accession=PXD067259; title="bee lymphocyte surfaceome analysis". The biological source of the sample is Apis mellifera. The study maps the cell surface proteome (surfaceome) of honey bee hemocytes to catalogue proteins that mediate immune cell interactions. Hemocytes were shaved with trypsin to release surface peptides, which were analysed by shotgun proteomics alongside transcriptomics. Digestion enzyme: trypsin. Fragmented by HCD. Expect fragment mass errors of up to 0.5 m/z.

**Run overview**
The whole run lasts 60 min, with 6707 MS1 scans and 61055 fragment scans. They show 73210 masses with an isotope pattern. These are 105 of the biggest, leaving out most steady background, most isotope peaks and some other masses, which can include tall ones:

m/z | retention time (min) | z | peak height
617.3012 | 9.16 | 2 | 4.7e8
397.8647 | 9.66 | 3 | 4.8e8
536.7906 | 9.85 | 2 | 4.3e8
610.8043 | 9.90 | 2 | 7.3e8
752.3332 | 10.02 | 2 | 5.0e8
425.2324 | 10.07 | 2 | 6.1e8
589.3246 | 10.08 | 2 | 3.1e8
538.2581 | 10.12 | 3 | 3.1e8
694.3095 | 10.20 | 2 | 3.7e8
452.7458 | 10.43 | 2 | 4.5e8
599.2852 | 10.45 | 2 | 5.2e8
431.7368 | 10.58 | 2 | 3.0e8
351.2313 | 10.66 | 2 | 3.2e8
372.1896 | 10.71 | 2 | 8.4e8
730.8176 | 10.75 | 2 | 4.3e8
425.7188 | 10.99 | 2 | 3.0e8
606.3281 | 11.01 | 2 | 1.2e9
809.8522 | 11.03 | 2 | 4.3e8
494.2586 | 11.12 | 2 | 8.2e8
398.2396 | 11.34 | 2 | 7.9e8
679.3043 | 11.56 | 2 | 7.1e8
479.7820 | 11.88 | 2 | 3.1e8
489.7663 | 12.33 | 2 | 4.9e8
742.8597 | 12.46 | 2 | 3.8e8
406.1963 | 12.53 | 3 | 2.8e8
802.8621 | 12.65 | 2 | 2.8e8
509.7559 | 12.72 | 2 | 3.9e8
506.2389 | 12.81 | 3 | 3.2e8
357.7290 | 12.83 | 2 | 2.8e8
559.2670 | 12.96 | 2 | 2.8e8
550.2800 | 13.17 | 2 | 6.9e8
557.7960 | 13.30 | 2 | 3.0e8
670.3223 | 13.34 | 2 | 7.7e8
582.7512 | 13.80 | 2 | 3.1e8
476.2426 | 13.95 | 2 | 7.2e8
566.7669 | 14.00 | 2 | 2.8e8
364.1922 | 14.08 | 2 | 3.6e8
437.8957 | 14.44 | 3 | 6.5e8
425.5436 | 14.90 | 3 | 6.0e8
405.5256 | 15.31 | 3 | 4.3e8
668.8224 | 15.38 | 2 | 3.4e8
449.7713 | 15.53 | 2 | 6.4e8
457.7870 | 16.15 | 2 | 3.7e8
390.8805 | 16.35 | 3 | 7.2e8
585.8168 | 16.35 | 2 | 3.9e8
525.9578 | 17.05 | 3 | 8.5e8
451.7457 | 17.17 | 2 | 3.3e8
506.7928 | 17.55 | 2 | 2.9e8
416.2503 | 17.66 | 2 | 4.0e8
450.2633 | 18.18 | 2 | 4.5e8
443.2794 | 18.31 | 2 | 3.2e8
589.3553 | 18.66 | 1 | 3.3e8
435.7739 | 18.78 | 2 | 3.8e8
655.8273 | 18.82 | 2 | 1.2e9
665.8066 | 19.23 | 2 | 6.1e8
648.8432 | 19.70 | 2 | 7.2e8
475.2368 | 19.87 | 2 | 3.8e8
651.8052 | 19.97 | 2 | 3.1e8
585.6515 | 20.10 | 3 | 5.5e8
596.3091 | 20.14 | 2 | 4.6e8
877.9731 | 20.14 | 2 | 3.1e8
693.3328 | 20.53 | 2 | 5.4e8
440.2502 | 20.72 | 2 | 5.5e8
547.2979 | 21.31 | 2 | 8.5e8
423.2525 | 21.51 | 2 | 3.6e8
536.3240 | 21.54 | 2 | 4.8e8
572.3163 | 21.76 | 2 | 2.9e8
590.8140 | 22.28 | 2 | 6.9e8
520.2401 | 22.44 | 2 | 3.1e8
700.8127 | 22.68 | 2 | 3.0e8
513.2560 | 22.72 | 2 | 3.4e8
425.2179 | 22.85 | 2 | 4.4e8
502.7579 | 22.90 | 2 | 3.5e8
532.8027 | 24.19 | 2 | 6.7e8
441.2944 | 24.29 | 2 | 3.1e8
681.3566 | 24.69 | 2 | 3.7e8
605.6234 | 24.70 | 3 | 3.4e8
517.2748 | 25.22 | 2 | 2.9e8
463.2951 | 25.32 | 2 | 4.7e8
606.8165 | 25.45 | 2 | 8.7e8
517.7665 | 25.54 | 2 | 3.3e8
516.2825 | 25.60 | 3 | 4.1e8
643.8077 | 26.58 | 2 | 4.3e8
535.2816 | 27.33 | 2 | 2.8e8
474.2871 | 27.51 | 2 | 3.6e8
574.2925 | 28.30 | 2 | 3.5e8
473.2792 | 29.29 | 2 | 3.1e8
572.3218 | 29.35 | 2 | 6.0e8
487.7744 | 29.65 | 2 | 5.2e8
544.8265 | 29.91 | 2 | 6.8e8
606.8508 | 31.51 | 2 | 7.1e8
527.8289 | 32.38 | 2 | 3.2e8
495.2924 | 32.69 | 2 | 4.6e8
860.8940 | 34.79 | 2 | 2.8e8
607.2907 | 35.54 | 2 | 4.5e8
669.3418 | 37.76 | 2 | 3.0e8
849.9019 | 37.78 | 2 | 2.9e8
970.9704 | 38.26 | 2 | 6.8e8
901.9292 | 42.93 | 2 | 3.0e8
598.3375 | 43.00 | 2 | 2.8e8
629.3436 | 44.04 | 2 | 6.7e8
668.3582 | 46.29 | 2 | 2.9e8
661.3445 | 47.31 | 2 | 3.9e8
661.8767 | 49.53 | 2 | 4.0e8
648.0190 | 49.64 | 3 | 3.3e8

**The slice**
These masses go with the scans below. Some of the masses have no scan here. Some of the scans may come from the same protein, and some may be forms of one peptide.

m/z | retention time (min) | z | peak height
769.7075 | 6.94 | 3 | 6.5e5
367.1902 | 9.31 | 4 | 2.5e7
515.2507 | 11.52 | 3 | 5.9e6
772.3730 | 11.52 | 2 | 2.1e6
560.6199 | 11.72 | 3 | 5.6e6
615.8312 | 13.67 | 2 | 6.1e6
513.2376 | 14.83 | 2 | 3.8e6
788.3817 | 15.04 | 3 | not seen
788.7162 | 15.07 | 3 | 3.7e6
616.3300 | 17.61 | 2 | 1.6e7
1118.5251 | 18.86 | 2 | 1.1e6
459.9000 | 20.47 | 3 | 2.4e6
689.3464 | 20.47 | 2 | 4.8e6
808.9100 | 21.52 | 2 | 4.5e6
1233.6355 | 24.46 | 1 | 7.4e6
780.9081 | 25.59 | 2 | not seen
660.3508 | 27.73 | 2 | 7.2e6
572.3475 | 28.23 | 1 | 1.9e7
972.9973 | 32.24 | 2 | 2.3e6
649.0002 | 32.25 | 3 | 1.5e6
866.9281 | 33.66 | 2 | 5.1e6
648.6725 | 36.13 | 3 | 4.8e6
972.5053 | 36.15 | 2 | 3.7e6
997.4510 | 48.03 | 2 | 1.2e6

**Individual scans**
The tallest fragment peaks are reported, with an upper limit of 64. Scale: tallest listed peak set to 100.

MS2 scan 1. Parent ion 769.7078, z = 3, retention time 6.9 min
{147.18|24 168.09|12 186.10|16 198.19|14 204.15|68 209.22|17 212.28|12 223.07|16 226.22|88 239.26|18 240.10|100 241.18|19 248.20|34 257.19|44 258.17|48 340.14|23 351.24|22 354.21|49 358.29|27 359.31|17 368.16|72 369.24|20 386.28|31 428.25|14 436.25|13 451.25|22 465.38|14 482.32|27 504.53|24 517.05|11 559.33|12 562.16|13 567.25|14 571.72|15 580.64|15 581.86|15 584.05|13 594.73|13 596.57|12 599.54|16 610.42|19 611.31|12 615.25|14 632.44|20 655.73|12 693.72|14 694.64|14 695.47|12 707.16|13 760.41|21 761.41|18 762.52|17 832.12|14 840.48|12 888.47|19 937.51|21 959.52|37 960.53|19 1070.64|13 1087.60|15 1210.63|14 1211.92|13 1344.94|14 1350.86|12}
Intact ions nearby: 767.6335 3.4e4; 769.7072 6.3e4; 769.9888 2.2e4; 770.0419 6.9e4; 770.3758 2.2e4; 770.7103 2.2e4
Candidates: {"EQQPQPQQQQQAQQQQQTK": 0.99}
Peak assignments: {"y(1)": 147.18, "y(2)": 248.20, "y(5)": 632.44, "y(6)": 760.41, "y(7)": 888.47, "y(8)": 959.52, "y(9)": 1087.60, "b(2)": 258.17, "b(3)": 386.28, "y(10)-H2O++": 599.54, "b(2)-H2O": 240.10, "b(3)-H2O": 368.16, "y(3)-H2O or a(3)": 358.29, "b(3)-H2O 13C": 369.24, "y(8) 13C": 960.53}

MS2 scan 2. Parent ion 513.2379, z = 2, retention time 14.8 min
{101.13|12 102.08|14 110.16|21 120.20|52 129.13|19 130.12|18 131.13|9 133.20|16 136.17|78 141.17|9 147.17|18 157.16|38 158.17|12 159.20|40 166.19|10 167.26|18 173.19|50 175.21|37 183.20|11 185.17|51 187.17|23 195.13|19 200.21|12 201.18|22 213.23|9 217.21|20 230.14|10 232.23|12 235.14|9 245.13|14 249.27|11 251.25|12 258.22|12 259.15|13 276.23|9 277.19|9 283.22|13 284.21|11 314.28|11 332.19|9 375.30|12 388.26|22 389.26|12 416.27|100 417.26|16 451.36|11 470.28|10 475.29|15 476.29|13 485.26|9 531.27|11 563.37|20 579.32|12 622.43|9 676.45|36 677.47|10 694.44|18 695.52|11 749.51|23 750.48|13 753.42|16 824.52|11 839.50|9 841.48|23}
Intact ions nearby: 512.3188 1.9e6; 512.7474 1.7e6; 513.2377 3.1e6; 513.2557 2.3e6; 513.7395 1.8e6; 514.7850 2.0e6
Candidates: {"SPFYDPSGR": 0.99}
Peak assignments: {"y(1)": 175.21, "y(2)": 232.23, "y(4)": 416.27, "y(5)": 531.27, "y(6)": 694.44, "y(7)": 841.48, "b(2)": 185.17, "b(3)": 332.19, "b(3)-H2O": 314.28, "a(2)": 157.16, "immonium F": 120.20, "immonium Y": 136.17, "y(4) 13C": 417.26}

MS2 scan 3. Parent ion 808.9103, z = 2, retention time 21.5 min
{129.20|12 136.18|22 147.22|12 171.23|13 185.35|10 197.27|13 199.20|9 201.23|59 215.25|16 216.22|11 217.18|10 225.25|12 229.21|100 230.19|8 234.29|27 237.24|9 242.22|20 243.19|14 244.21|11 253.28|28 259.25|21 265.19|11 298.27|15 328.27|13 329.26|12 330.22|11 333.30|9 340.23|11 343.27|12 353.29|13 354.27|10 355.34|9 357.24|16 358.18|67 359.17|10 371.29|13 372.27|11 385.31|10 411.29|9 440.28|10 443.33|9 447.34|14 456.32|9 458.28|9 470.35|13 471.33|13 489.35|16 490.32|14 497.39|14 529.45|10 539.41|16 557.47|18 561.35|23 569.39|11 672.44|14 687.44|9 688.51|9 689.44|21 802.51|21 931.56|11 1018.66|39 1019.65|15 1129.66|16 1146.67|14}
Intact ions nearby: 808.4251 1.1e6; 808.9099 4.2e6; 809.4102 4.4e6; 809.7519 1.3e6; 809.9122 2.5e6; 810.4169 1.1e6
Candidates: {"VEELQSEIQNNVSK": 0.99}
Peak assignments: {"y(1)": 147.22, "y(2)": 234.29, "y(3)": 333.30, "y(4)": 447.34, "y(5)": 561.35, "y(6)": 689.44, "y(7)": 802.51, "y(8)": 931.56, "y(9)": 1018.66, "y(10)": 1146.67, "b(2)": 229.21, "b(3)": 358.18, "b(4)": 471.33, "y(1)-H2O": 129.20, "y(6)-NH3": 672.44, "y(10)-NH3": 1129.66, "b(3)-H2O": 340.23, "a(2)": 201.23, "a(4)": 443.33, "b(3) 13C": 359.17, "y(9) 13C": 1019.65}

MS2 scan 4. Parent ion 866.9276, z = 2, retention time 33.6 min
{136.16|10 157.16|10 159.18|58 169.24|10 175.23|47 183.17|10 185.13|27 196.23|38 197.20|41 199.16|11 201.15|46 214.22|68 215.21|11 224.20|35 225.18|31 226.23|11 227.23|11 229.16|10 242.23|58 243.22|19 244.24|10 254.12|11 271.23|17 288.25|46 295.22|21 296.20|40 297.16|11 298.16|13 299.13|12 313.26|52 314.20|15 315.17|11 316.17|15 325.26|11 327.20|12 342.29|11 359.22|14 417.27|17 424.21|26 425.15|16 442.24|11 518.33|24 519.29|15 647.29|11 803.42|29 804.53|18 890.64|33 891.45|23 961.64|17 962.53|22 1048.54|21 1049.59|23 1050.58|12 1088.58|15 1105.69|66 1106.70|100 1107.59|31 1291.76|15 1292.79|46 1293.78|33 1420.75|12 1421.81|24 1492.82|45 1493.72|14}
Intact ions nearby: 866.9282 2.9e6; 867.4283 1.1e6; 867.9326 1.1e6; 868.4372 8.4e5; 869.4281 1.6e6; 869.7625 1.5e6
Candidates: {"QLAEWGSASGVETELR": 0.99}
Peak assignments: {"y(1)": 175.23, "y(2)": 288.25, "y(3)": 417.27, "y(4)": 518.33, "y(5)": 647.29, "y(7)": 803.42, "y(8)": 890.64, "y(9)": 961.64, "y(10)": 1048.54, "y(11)": 1105.69, "y(12)": 1291.76, "y(13)": 1420.75, "b(2)": 242.23, "b(3)": 313.26, "b(4)": 442.24, "y(1)-H2O": 157.16, "y(2)-NH3": 271.23, "y(11)-NH3": 1088.58, "b(2)-H2O": 224.20, "b(3)-H2O": 295.22, "b(3)-NH3": 296.20, "b(4)-H2O": 424.21, "a(2)": 214.22, "immonium W": 159.18, "y(7) 13C": 804.53, "y(8) 13C": 891.45}

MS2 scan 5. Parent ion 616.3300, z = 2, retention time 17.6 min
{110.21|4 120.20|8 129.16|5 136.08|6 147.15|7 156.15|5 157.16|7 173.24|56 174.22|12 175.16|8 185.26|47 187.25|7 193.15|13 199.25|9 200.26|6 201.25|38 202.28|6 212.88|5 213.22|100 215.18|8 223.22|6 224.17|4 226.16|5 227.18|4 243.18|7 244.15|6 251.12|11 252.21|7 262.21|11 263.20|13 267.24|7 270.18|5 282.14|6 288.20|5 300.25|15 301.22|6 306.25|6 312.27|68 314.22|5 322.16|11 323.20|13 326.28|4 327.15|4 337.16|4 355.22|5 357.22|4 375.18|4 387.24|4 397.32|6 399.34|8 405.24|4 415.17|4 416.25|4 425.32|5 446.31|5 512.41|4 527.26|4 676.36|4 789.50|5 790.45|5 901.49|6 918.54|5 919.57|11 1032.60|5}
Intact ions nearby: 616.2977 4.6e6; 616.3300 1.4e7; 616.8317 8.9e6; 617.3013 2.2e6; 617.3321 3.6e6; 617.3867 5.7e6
Candidates: {"SLIENTQAIDK": 0.99}
Peak assignments: {"y(1)": 147.15, "y(2)": 262.21, "y(3)": 375.18, "y(4)": 446.31, "y(7)": 789.50, "y(8)": 918.54, "b(2)": 201.25, "b(3)": 314.22, "y(1)-H2O": 129.16, "y(3)-H2O": 357.22, "y(8)-NH3": 901.49, "b(4)-H2O": 425.32, "a(2)": 173.24}

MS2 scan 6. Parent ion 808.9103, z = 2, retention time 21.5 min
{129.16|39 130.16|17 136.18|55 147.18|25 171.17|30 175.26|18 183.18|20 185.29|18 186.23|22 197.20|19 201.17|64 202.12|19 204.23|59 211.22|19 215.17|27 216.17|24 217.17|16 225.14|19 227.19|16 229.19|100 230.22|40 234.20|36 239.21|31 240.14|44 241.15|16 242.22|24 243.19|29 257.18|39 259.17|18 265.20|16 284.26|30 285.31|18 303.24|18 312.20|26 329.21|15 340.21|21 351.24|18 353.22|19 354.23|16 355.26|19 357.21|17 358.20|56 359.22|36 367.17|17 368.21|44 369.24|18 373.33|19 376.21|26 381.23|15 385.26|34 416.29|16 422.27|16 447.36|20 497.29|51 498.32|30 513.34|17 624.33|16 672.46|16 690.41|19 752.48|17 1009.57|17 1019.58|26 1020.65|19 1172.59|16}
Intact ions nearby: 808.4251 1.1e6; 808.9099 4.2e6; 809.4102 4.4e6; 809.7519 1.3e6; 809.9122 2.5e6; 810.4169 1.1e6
Same precursor as scan 3 and at about the same time. Shared peaks include scan 3's b(2), b(3), y(1), y(2) and y(4).
Candidates: {"VEELQSEIQNNVSK": 0.90}
Peak assignments: {"y(1)": 147.18, "y(2)": 234.20, "y(4)": 447.36, "b(2)": 229.19, "b(3)": 358.20, "y(1)-H2O": 129.16, "y(6)-NH3": 672.46, "b(2)-H2O": 211.22, "b(3)-H2O": 340.21, "a(2)": 201.17}

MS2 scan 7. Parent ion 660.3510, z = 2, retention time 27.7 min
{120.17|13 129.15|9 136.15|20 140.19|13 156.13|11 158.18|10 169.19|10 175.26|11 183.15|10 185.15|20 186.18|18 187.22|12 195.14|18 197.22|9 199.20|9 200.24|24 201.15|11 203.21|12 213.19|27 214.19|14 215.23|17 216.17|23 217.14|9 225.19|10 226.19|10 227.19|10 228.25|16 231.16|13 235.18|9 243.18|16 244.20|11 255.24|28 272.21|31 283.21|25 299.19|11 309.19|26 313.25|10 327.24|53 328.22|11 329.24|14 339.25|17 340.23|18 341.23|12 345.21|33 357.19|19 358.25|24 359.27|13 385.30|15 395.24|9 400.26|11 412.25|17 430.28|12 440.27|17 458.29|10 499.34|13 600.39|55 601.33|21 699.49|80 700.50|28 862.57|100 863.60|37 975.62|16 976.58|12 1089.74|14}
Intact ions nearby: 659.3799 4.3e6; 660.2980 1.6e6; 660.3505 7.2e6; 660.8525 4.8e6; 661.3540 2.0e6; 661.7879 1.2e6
Candidates: {"ETNLYVTNLPR": 0.99}
Peak assignments: {"y(1)": 175.26, "y(2)": 272.21, "y(3)": 385.30, "y(4)": 499.34, "y(5)": 600.39, "y(6)": 699.49, "y(7)": 862.57, "y(8)": 975.62, "y(9)": 1089.74, "b(2)": 231.16, "b(3)": 345.21, "b(4)": 458.29, "y(1)-NH3": 158.18, "y(2)-NH3": 255.24, "b(2)-H2O": 213.19, "b(3)-H2O": 327.24, "b(4)-H2O": 440.27, "a(2)": 203.21, "a(4)": 430.28, "immonium Y": 136.15, "y(5) 13C": 601.33, "y(6) 13C": 700.50, "y(7) 13C": 863.60, "y(8) 13C": 976.58}

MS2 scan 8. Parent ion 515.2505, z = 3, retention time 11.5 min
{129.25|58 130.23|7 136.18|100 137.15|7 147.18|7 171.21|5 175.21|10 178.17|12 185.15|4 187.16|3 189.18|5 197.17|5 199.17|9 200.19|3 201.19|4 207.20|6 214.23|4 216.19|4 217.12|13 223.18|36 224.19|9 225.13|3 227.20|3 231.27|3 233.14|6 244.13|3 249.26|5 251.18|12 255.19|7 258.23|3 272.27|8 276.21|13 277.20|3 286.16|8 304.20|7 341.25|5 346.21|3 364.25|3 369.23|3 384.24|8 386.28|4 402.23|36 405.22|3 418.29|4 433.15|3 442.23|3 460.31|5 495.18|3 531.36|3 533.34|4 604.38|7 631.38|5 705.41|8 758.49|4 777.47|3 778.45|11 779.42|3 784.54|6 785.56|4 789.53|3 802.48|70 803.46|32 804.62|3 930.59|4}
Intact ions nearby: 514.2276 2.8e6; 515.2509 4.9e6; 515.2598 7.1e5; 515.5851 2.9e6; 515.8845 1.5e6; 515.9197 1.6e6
Candidates: {"YSESFKPTGSSTPR": 0.99}
Peak assignments: {"y(1)": 175.21, "y(2)": 272.27, "y(4)": 460.31, "y(6)": 604.38, "y(7)": 705.41, "y(8)": 802.48, "y(9)": 930.59, "b(2)": 251.18, "y(2)-NH3": 255.19, "b(2)-H2O": 233.14, "a(2)": 223.18, "immonium Y": 136.18, "y(8) 13C": 803.46}

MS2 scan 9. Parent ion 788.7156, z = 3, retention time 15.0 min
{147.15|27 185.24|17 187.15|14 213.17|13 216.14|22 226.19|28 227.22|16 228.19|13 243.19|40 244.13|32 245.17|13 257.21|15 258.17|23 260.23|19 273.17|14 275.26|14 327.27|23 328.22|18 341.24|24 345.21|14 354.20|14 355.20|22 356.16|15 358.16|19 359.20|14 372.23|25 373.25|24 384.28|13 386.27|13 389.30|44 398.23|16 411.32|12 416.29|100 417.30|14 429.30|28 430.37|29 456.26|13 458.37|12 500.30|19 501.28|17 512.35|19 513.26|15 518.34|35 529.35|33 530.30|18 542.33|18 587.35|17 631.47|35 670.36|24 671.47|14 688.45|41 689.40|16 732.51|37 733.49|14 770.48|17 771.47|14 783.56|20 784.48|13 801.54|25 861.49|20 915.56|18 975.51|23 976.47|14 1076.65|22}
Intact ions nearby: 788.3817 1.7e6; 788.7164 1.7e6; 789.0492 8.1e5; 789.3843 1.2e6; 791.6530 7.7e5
Candidates: {"KNSVTGTINQDETNETLENQK with an M+1 precursor": 0.99}
Peak assignments: {"y(1)": 147.15, "y(2)": 275.26, "y(3)": 389.30, "y(4)": 518.34, "y(5)": 631.47, "y(6)": 732.51, "y(7)": 861.49, "y(8)": 975.51, "y(9)": 1076.65, "b(2)": 243.19, "b(4)": 429.30, "b(6)": 587.35, "b(7)": 688.45, "b(8)": 801.54, "b(9)": 915.56, "b(9)++": 458.37, "y(2)-H2O": 257.21, "y(3)-NH3": 372.23, "y(4)-H2O": 500.30, "b(2)-NH3": 226.19, "b(4)-H2O": 411.32, "b(5)-H2O": 512.35, "b(8)-H2O": 783.56, "b(7) 13C": 689.40, "y(6) 13C": 733.49, "y(8) 13C": 976.47}

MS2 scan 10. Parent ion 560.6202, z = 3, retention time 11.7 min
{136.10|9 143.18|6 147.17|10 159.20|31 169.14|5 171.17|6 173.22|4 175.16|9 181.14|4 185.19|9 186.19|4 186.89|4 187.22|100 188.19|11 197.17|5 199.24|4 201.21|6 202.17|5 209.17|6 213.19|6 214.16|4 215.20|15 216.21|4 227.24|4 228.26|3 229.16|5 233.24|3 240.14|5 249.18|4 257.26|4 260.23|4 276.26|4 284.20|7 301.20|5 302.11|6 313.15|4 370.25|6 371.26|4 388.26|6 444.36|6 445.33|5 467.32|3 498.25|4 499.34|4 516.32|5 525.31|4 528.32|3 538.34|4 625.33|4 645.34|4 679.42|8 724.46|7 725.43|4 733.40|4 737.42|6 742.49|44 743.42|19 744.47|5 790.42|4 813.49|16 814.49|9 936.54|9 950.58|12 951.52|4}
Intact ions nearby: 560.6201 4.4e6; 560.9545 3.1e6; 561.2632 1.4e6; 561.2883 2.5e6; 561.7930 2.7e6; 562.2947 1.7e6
Candidates: {"TLSVNSQHAPSNPTAR": 0.99}
Peak assignments: {"y(1)": 175.16, "y(4)": 444.36, "y(6)": 645.34, "y(7)": 742.49, "y(8)": 813.49, "y(9)": 950.58, "y(14)++": 733.40, "b(2)": 215.20, "y(2)-NH3": 229.16, "b(2)-H2O": 197.17, "b(3)-H2O": 284.20, "a(2)": 187.22, "y(7) 13C": 743.42, "y(8) 13C": 814.49, "y(9) 13C": 951.52}

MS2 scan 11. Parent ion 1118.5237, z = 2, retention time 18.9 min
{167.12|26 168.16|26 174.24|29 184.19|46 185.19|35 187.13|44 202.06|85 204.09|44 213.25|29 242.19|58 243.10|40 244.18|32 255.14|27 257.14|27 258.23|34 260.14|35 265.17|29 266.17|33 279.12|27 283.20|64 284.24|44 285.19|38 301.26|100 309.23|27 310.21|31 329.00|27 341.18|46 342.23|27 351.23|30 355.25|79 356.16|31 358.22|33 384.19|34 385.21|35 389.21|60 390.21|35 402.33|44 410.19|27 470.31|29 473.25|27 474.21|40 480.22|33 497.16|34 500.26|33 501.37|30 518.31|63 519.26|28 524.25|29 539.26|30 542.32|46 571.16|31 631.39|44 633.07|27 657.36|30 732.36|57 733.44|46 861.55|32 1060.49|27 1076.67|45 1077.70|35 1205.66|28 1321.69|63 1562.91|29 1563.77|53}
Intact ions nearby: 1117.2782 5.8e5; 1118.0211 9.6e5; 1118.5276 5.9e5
Candidates: {"NSVTGTINQDETNETLENQK with an M+1 precursor": 0.98}
Peak assignments: {"y(3)": 389.21, "y(4)": 518.31, "y(5)": 631.39, "y(6)": 732.36, "y(7)": 861.55, "y(9)": 1076.67, "y(10)": 1205.66, "y(13)": 1562.91, "b(2)": 202.06, "b(3)": 301.26, "b(4)": 402.33, "y(2)-H2O": 257.14, "b(2)-H2O": 184.19, "b(3)-H2O": 283.20, "b(4)-H2O": 384.19, "b(4)-NH3": 385.21, "b(6)-H2O": 542.32, "a(2)": 174.24, "y(4) 13C": 519.26, "y(9) 13C": 1077.70}

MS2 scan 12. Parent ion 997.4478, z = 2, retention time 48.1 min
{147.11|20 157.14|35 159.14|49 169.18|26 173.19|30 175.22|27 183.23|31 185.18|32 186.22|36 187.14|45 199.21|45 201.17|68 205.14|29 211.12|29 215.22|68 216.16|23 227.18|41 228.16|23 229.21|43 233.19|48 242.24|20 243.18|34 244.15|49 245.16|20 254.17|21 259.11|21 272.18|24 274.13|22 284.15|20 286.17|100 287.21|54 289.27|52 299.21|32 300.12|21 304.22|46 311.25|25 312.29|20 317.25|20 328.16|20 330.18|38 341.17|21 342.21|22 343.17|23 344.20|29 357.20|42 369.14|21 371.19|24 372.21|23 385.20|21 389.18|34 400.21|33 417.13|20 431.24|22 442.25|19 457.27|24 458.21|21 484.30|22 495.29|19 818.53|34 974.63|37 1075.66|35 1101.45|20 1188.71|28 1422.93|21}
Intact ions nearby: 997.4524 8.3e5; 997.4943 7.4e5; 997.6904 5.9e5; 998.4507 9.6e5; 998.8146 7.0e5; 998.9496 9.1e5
Candidates: unassigned

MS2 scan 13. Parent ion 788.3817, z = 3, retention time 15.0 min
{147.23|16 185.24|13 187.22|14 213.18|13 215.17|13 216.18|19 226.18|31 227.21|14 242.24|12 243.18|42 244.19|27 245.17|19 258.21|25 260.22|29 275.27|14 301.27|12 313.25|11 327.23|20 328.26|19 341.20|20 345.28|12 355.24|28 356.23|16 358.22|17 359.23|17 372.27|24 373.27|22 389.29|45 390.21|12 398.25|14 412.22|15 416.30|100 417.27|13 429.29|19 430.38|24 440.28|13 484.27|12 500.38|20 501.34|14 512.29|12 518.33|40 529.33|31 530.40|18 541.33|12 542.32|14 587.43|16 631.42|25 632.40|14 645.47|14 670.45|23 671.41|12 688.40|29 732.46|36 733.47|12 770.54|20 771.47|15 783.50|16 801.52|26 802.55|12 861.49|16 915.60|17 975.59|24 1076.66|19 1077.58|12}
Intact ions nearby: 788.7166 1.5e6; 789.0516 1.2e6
Candidates: {"KNSVTGTINQDETNETLENQK": 0.99}
Peak assignments: {"y(1)": 147.23, "y(2)": 275.27, "y(3)": 389.29, "y(4)": 518.33, "y(5)": 631.42, "y(6)": 732.46, "y(7)": 861.49, "y(8)": 975.59, "y(9)": 1076.66, "b(2)": 243.18, "b(4)": 429.29, "b(6)": 587.43, "b(7)": 688.40, "b(8)": 801.52, "b(9)": 915.60, "y(2)-NH3": 258.21, "y(3)-NH3": 372.27, "b(2)-NH3": 226.18, "b(3)-NH3": 313.25, "b(7)-H2O": 670.45, "b(8)-H2O": 783.50, "a(2) or b(4)++": 215.17, "y(3) 13C": 390.21, "y(6) 13C": 733.47, "b(8) 13C": 802.55, "y(9) 13C": 1077.58}

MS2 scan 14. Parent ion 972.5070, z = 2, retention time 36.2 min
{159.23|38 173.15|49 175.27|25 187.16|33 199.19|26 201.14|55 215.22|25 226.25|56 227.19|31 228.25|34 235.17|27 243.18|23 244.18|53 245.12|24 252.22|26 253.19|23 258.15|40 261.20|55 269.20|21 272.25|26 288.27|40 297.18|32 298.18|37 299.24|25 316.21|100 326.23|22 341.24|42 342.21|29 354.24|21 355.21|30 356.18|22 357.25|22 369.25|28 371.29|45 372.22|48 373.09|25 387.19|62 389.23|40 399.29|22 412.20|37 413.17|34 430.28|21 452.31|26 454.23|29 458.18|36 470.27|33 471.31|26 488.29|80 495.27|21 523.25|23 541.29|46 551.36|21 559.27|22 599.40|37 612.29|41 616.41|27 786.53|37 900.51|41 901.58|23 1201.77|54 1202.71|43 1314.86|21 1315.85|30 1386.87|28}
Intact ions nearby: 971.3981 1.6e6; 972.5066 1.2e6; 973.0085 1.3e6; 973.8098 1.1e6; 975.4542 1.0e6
Candidates: {"AEDAATAISTLNGLQVQNK": 0.99}
Peak assignments: {"y(2)": 261.20, "y(3)": 389.23, "y(4)": 488.29, "y(5)": 616.41, "y(7)": 786.53, "y(8)": 900.51, "y(11)": 1201.77, "y(12)": 1314.86, "b(2)": 201.14, "b(3)": 316.21, "b(4)": 387.19, "b(5)": 458.18, "b(6)": 559.27, "y(2)-H2O": 243.18, "y(3)-H2O": 371.29, "y(4)-H2O": 470.27, "b(3)-H2O": 298.18, "b(4)-H2O": 369.25, "b(6)-H2O": 541.29, "b(7)-H2O": 612.29, "a(2)": 173.15, "a(3)": 288.27, "a(5)": 430.28, "y(8) 13C": 901.58, "y(11) 13C": 1202.71}

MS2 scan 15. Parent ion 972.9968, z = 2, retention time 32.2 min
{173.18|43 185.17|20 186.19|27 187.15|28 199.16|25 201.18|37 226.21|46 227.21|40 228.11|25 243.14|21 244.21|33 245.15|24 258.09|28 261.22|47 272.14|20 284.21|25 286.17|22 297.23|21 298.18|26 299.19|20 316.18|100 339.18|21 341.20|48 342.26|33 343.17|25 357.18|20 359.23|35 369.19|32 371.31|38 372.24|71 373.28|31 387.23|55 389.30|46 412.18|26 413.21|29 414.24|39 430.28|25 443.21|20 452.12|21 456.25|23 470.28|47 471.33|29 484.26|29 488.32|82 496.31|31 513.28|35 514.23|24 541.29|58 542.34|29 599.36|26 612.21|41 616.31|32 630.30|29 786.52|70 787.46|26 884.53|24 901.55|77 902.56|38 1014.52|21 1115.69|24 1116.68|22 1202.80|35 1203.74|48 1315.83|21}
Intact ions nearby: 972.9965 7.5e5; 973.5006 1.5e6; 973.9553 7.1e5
Relative to scan 14, this peptide measures about 0.98 Da heavier. Shared peaks include scan 14's b(2), b(3), b(4), y(2), y(3), y(4), y(5) and y(7).
Candidates: {"AEDAATAISTLN[+0.9840]GLQVQNK": 0.95}
Peak assignments: {"y(2)": 261.22, "y(3)": 389.30, "y(4)": 488.32, "y(5)": 616.31, "y(7)": 786.52, "y(8)": 901.55, "y(9)": 1014.52, "y(10)": 1115.69, "y(11)": 1202.80, "y(12)": 1315.83, "b(2)": 201.18, "b(3)": 316.18, "b(4)": 387.23, "b(7)": 630.30, "y(2)-H2O": 243.14, "y(3)-H2O": 371.31, "y(4)-H2O": 470.28, "y(5)-NH3": 599.36, "y(8)-NH3": 884.53, "b(3)-H2O": 298.18, "b(4)-H2O": 369.19, "b(6)-H2O": 541.29, "a(2)": 173.18, "a(4)": 359.23, "a(5)": 430.28, "y(7) 13C": 787.46, "y(8) 13C": 902.56}

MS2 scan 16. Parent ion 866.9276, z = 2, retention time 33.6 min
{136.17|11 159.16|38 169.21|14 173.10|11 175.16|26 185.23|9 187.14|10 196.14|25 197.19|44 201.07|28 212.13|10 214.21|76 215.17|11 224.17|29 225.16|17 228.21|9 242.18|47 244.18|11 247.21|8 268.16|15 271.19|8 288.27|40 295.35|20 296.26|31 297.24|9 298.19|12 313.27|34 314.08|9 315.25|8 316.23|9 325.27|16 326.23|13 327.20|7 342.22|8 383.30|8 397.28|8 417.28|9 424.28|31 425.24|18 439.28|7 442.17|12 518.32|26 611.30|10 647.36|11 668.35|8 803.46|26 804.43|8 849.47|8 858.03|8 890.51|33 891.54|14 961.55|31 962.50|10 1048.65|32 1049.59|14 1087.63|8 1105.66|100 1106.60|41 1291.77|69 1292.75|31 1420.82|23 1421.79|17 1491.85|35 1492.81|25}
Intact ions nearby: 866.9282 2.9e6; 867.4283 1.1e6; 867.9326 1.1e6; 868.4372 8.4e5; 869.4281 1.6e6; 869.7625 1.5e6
The same precursor as scan 4 and at about the same time. Shared peaks include scan 4's y(5), y(7), y(8), y(9), y(10), y(11), y(12) and y(13).
Candidates: {"QLAEWGSASGVETELR": 0.99}
Peak assignments: {"y(1)": 175.16, "y(2)": 288.27, "y(3)": 417.28, "y(4)": 518.32, "y(5)": 647.36, "y(7)": 803.46, "y(8)": 890.51, "y(9)": 961.55, "y(10)": 1048.65, "y(11)": 1105.66, "y(12)": 1291.77, "y(13)": 1420.82, "y(14)": 1491.85, "b(2)": 242.18, "b(3)": 313.27, "b(4)": 442.17, "y(2)-NH3": 271.19, "y(11)-H2O": 1087.63, "b(2)-H2O": 224.17, "b(3)-H2O": 295.35, "b(3)-NH3": 296.26, "b(4)-H2O": 424.28, "b(5)-NH3": 611.30, "b(6)-NH3": 668.35, "a(2)": 214.21, "p-H2O++": 858.03, "immonium W": 159.16, "y(7) 13C": 804.43, "y(8) 13C": 891.54, "y(9) 13C": 962.50, "y(10) 13C": 1049.59, "y(11) 13C": 1106.60, "y(12) 13C": 1292.75, "y(13) 13C": 1421.79, "y(14) 13C": 1492.81}

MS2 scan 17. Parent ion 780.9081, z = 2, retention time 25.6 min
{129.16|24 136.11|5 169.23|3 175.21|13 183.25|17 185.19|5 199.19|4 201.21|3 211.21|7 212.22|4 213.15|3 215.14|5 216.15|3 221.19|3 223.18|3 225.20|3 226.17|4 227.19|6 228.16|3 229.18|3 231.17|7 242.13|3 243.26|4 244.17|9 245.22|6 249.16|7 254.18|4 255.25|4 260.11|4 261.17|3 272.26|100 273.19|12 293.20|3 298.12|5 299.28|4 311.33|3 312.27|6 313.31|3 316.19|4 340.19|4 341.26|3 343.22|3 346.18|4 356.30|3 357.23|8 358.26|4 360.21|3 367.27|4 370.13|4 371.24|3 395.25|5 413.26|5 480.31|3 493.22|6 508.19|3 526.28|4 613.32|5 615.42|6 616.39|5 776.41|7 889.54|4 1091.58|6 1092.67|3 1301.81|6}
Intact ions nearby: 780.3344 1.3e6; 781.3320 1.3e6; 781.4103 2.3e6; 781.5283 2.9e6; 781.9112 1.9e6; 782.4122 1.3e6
Candidates: {"MKPITTLYPEDPR": 0.99}
Peak assignments: {"y(1)": 175.21, "y(2)": 272.26, "y(5)": 613.32, "y(6)": 776.41, "y(7)": 889.54, "y(9)": 1091.58, "y(11)": 1301.81, "b(2)": 260.11, "b(3)": 357.23, "y(2)-H2O": 254.18, "y(3)-NH3": 370.13, "b(2)-H2O": 242.13, "b(2)-NH3": 243.26, "b(3)-NH3": 340.19, "immonium Y": 136.11, "y(9) 13C": 1092.67}

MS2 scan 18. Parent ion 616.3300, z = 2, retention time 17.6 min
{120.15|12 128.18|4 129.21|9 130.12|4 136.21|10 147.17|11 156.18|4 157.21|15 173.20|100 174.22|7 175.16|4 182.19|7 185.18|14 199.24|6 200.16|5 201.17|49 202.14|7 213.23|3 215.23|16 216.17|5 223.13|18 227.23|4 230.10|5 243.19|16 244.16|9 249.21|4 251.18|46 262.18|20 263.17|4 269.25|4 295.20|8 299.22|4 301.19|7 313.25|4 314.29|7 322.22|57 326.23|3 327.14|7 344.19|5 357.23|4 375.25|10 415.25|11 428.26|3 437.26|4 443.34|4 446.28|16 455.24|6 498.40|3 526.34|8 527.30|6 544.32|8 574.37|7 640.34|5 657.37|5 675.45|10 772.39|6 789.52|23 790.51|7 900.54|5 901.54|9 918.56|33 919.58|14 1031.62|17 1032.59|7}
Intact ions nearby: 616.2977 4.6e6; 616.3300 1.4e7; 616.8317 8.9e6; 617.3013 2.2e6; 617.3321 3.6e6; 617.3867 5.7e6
Same precursor as scan 5 and at about the same time. Recurring here: that scan's b(2), b(3), y(1), y(2), y(3), y(4), y(7) and y(8).
Candidates: {"SLIENTQAIDK": 0.99}
Peak assignments: {"y(1)": 147.17, "y(2)": 262.18, "y(3)": 375.25, "y(4)": 446.28, "y(5)": 574.37, "y(6)": 675.45, "y(7)": 789.52, "y(8)": 918.56, "y(9)": 1031.62, "b(2)": 201.17, "b(3)": 314.29, "b(4)": 443.34, "y(1)-H2O": 129.21, "y(3)-H2O": 357.23, "y(4)-H2O": 428.26, "y(6)-H2O": 657.37, "y(7)-NH3": 772.39, "y(8)-H2O": 900.54, "y(8)-NH3": 901.54, "b(6)-H2O": 640.34, "a(2)": 173.20, "a(4)": 415.25, "y(7) 13C": 790.51, "y(8) 13C": 919.58, "y(9) 13C": 1032.59}

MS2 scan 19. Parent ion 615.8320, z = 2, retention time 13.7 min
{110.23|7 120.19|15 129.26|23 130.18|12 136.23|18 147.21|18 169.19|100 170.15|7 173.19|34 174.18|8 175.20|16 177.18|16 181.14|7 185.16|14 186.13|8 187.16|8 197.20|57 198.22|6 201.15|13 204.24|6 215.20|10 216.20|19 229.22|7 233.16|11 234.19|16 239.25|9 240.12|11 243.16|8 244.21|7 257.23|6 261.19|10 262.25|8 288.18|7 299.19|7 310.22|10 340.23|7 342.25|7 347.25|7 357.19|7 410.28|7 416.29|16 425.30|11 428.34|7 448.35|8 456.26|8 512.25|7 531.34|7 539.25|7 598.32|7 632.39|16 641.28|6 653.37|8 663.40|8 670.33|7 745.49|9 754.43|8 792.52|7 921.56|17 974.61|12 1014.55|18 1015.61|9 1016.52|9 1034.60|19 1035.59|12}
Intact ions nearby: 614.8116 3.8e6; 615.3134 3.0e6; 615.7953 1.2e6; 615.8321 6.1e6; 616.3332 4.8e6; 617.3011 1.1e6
Candidates: {"PVIEENTTISK": 0.99}
Peak assignments: {"y(1)": 147.21, "y(2)": 234.19, "y(3)": 347.25, "y(4)": 448.35, "y(6)": 663.40, "y(7)": 792.52, "y(8)": 921.56, "y(9)": 1034.60, "b(2)": 197.20, "b(3)": 310.22, "y(1)-H2O": 129.26, "y(2)-H2O": 216.20, "y(5)-H2O": 531.34, "a(2)": 169.19, "y(9) 13C": 1035.59}

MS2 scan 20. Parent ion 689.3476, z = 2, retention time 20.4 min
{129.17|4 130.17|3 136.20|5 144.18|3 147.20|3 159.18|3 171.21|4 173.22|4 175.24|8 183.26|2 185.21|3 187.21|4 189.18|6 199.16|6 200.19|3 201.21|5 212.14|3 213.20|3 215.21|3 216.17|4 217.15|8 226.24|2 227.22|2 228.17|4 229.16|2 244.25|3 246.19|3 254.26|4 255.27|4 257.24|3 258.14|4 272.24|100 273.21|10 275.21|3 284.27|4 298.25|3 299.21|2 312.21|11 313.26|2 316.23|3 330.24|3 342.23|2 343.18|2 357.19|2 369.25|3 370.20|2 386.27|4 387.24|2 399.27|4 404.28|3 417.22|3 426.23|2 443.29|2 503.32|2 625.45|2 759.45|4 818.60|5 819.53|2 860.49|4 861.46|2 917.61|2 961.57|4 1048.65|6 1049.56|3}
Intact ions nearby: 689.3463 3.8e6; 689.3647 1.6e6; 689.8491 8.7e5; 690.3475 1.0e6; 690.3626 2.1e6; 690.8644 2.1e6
Candidates: {"DTLSTTATSIDPR": 0.99}
Peak assignments: {"y(1)": 175.24, "y(2)": 272.24, "y(3)": 387.24, "y(7)": 759.45, "y(9)": 961.57, "y(10)": 1048.65, "b(2)": 217.15, "b(3)": 330.24, "b(4)": 417.22, "y(2)-H2O": 254.26, "y(2)-NH3": 255.27, "y(3)-H2O": 369.25, "b(2)-H2O": 199.16, "b(3)-H2O": 312.21, "b(4)-H2O": 399.27, "a(2)": 189.18, "y(10) 13C": 1049.56}

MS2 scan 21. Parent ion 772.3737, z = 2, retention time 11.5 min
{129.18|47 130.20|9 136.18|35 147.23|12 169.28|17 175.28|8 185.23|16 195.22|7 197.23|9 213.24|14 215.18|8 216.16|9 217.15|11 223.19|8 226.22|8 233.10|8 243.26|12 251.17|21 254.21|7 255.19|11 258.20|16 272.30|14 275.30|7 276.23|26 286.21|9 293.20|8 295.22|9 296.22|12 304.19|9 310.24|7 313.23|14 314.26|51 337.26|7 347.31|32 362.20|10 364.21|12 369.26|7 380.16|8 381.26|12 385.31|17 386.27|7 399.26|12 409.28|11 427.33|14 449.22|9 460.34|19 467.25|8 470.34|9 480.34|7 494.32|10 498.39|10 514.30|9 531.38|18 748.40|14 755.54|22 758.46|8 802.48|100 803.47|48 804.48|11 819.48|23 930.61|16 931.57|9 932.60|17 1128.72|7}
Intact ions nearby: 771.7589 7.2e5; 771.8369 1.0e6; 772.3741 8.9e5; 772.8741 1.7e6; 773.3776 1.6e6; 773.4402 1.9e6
Same neutral mass as scan 8, in a different charge state and at about the same time. The peaks in common include scan 8's b(2), y(1), y(2), y(4), y(8) and y(9).
Candidates: {"YSESFKPTGSSTPR": 0.99}
Peak assignments: {"y(1)": 175.28, "y(2)": 272.30, "y(4)": 460.34, "y(8)": 802.48, "y(9)": 930.61, "b(2)": 251.17, "b(3)": 380.16, "b(4)": 467.25, "y(2)-H2O": 254.21, "y(2)-NH3": 255.19, "b(2)-H2O": 233.10, "b(3)-H2O": 362.20, "b(4)-H2O": 449.22, "a(2)": 223.19, "y(8) 13C": 803.47, "y(9) 13C": 931.57}

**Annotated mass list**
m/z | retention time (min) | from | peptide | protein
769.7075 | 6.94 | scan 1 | EQQPQPQQQQQAQQQQQTK | Sex-lethal homolog isoform X1 (A0A7M7GT27)
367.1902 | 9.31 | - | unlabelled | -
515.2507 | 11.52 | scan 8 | YSESFKPTGSSTPR | SAFB-like transcription modulator (A0A7M7LP27)
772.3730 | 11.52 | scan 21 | YSESFKPTGSSTPR | SAFB-like transcription modulator (A0A7M7LP27)
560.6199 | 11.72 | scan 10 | TLSVNSQHAPSNPTAR | Spondin-1 (A0A7M7GX52)
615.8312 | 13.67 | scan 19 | PVIEENTTISK | SAFB-like transcription modulator (A0A7M7LP27)
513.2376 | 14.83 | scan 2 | SPFYDPSGR | Spondin-1 (A0A7M7GX52)
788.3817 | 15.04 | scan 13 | KNSVTGTINQDETNETLENQK | SAFB-like transcription modulator (A0A7M7LP27)
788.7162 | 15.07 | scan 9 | KNSVTGTINQDETNETLENQK with an M+1 precursor | SAFB-like transcription modulator (A0A7M7LP27)
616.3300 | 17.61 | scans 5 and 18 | SLIENTQAIDK | SAFB-like transcription modulator (A0A7M7LP27)
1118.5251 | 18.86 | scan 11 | NSVTGTINQDETNETLENQK with an M+1 precursor | SAFB-like transcription modulator (A0A7M7LP27)
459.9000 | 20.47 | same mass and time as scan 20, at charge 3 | DTLSTTATSIDPR | SAFB-like transcription modulator (A0A7M7LP27)
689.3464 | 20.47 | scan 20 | DTLSTTATSIDPR | SAFB-like transcription modulator (A0A7M7LP27)
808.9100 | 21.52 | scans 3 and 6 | VEELQSEIQNNVSK | SAFB-like transcription modulator (A0A7M7LP27)
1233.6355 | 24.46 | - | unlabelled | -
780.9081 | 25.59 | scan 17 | MKPITTLYPEDPR | Spondin-1 (A0A7M7GX52)
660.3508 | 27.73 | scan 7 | ETNLYVTNLPR | Sex-lethal homolog isoform X1 (A0A7M7GT27)
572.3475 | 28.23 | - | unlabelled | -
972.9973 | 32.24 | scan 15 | AEDAATAISTLN[+0.9840]GLQVQNK | Sex-lethal homolog isoform X1 (A0A7M7GT27)
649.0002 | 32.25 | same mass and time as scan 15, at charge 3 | AEDAATAISTLN[+0.9840]GLQVQNK | Sex-lethal homolog isoform X1 (A0A7M7GT27)
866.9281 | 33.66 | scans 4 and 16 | QLAEWGSASGVETELR | Spondin-1 (A0A7M7GX52)
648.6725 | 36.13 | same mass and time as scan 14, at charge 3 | AEDAATAISTLNGLQVQNK | Sex-lethal homolog isoform X1 (A0A7M7GT27)
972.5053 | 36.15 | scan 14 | AEDAATAISTLNGLQVQNK | Sex-lethal homolog isoform X1 (A0A7M7GT27)
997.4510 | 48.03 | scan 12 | unlabelled | -

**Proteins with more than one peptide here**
- Scans 1, 7, 14 and 15: 3 peptides of Sex-lethal homolog isoform X1 (725679, A0A7M7GT27). These scans cover residues 60-78, 136-154 and 170-180 of its 356 residues.
- Scans 2, 4, 10, 16 and 17: 4 peptides of Spondin-1 (410824, A0A7M7GX52). These scans cover residues 75-90, 238-253 and 352-373 of its 757 residues.
- Scans 3, 5, 6, 8, 9, 11, 13, 18, 19, 20 and 21: 7 peptides of SAFB-like transcription modulator (LOC409788, A0A7M7LP27). These scans cover residues 71-91, 111-135, 150-160, 718-730 and 768-781 of its 887 residues.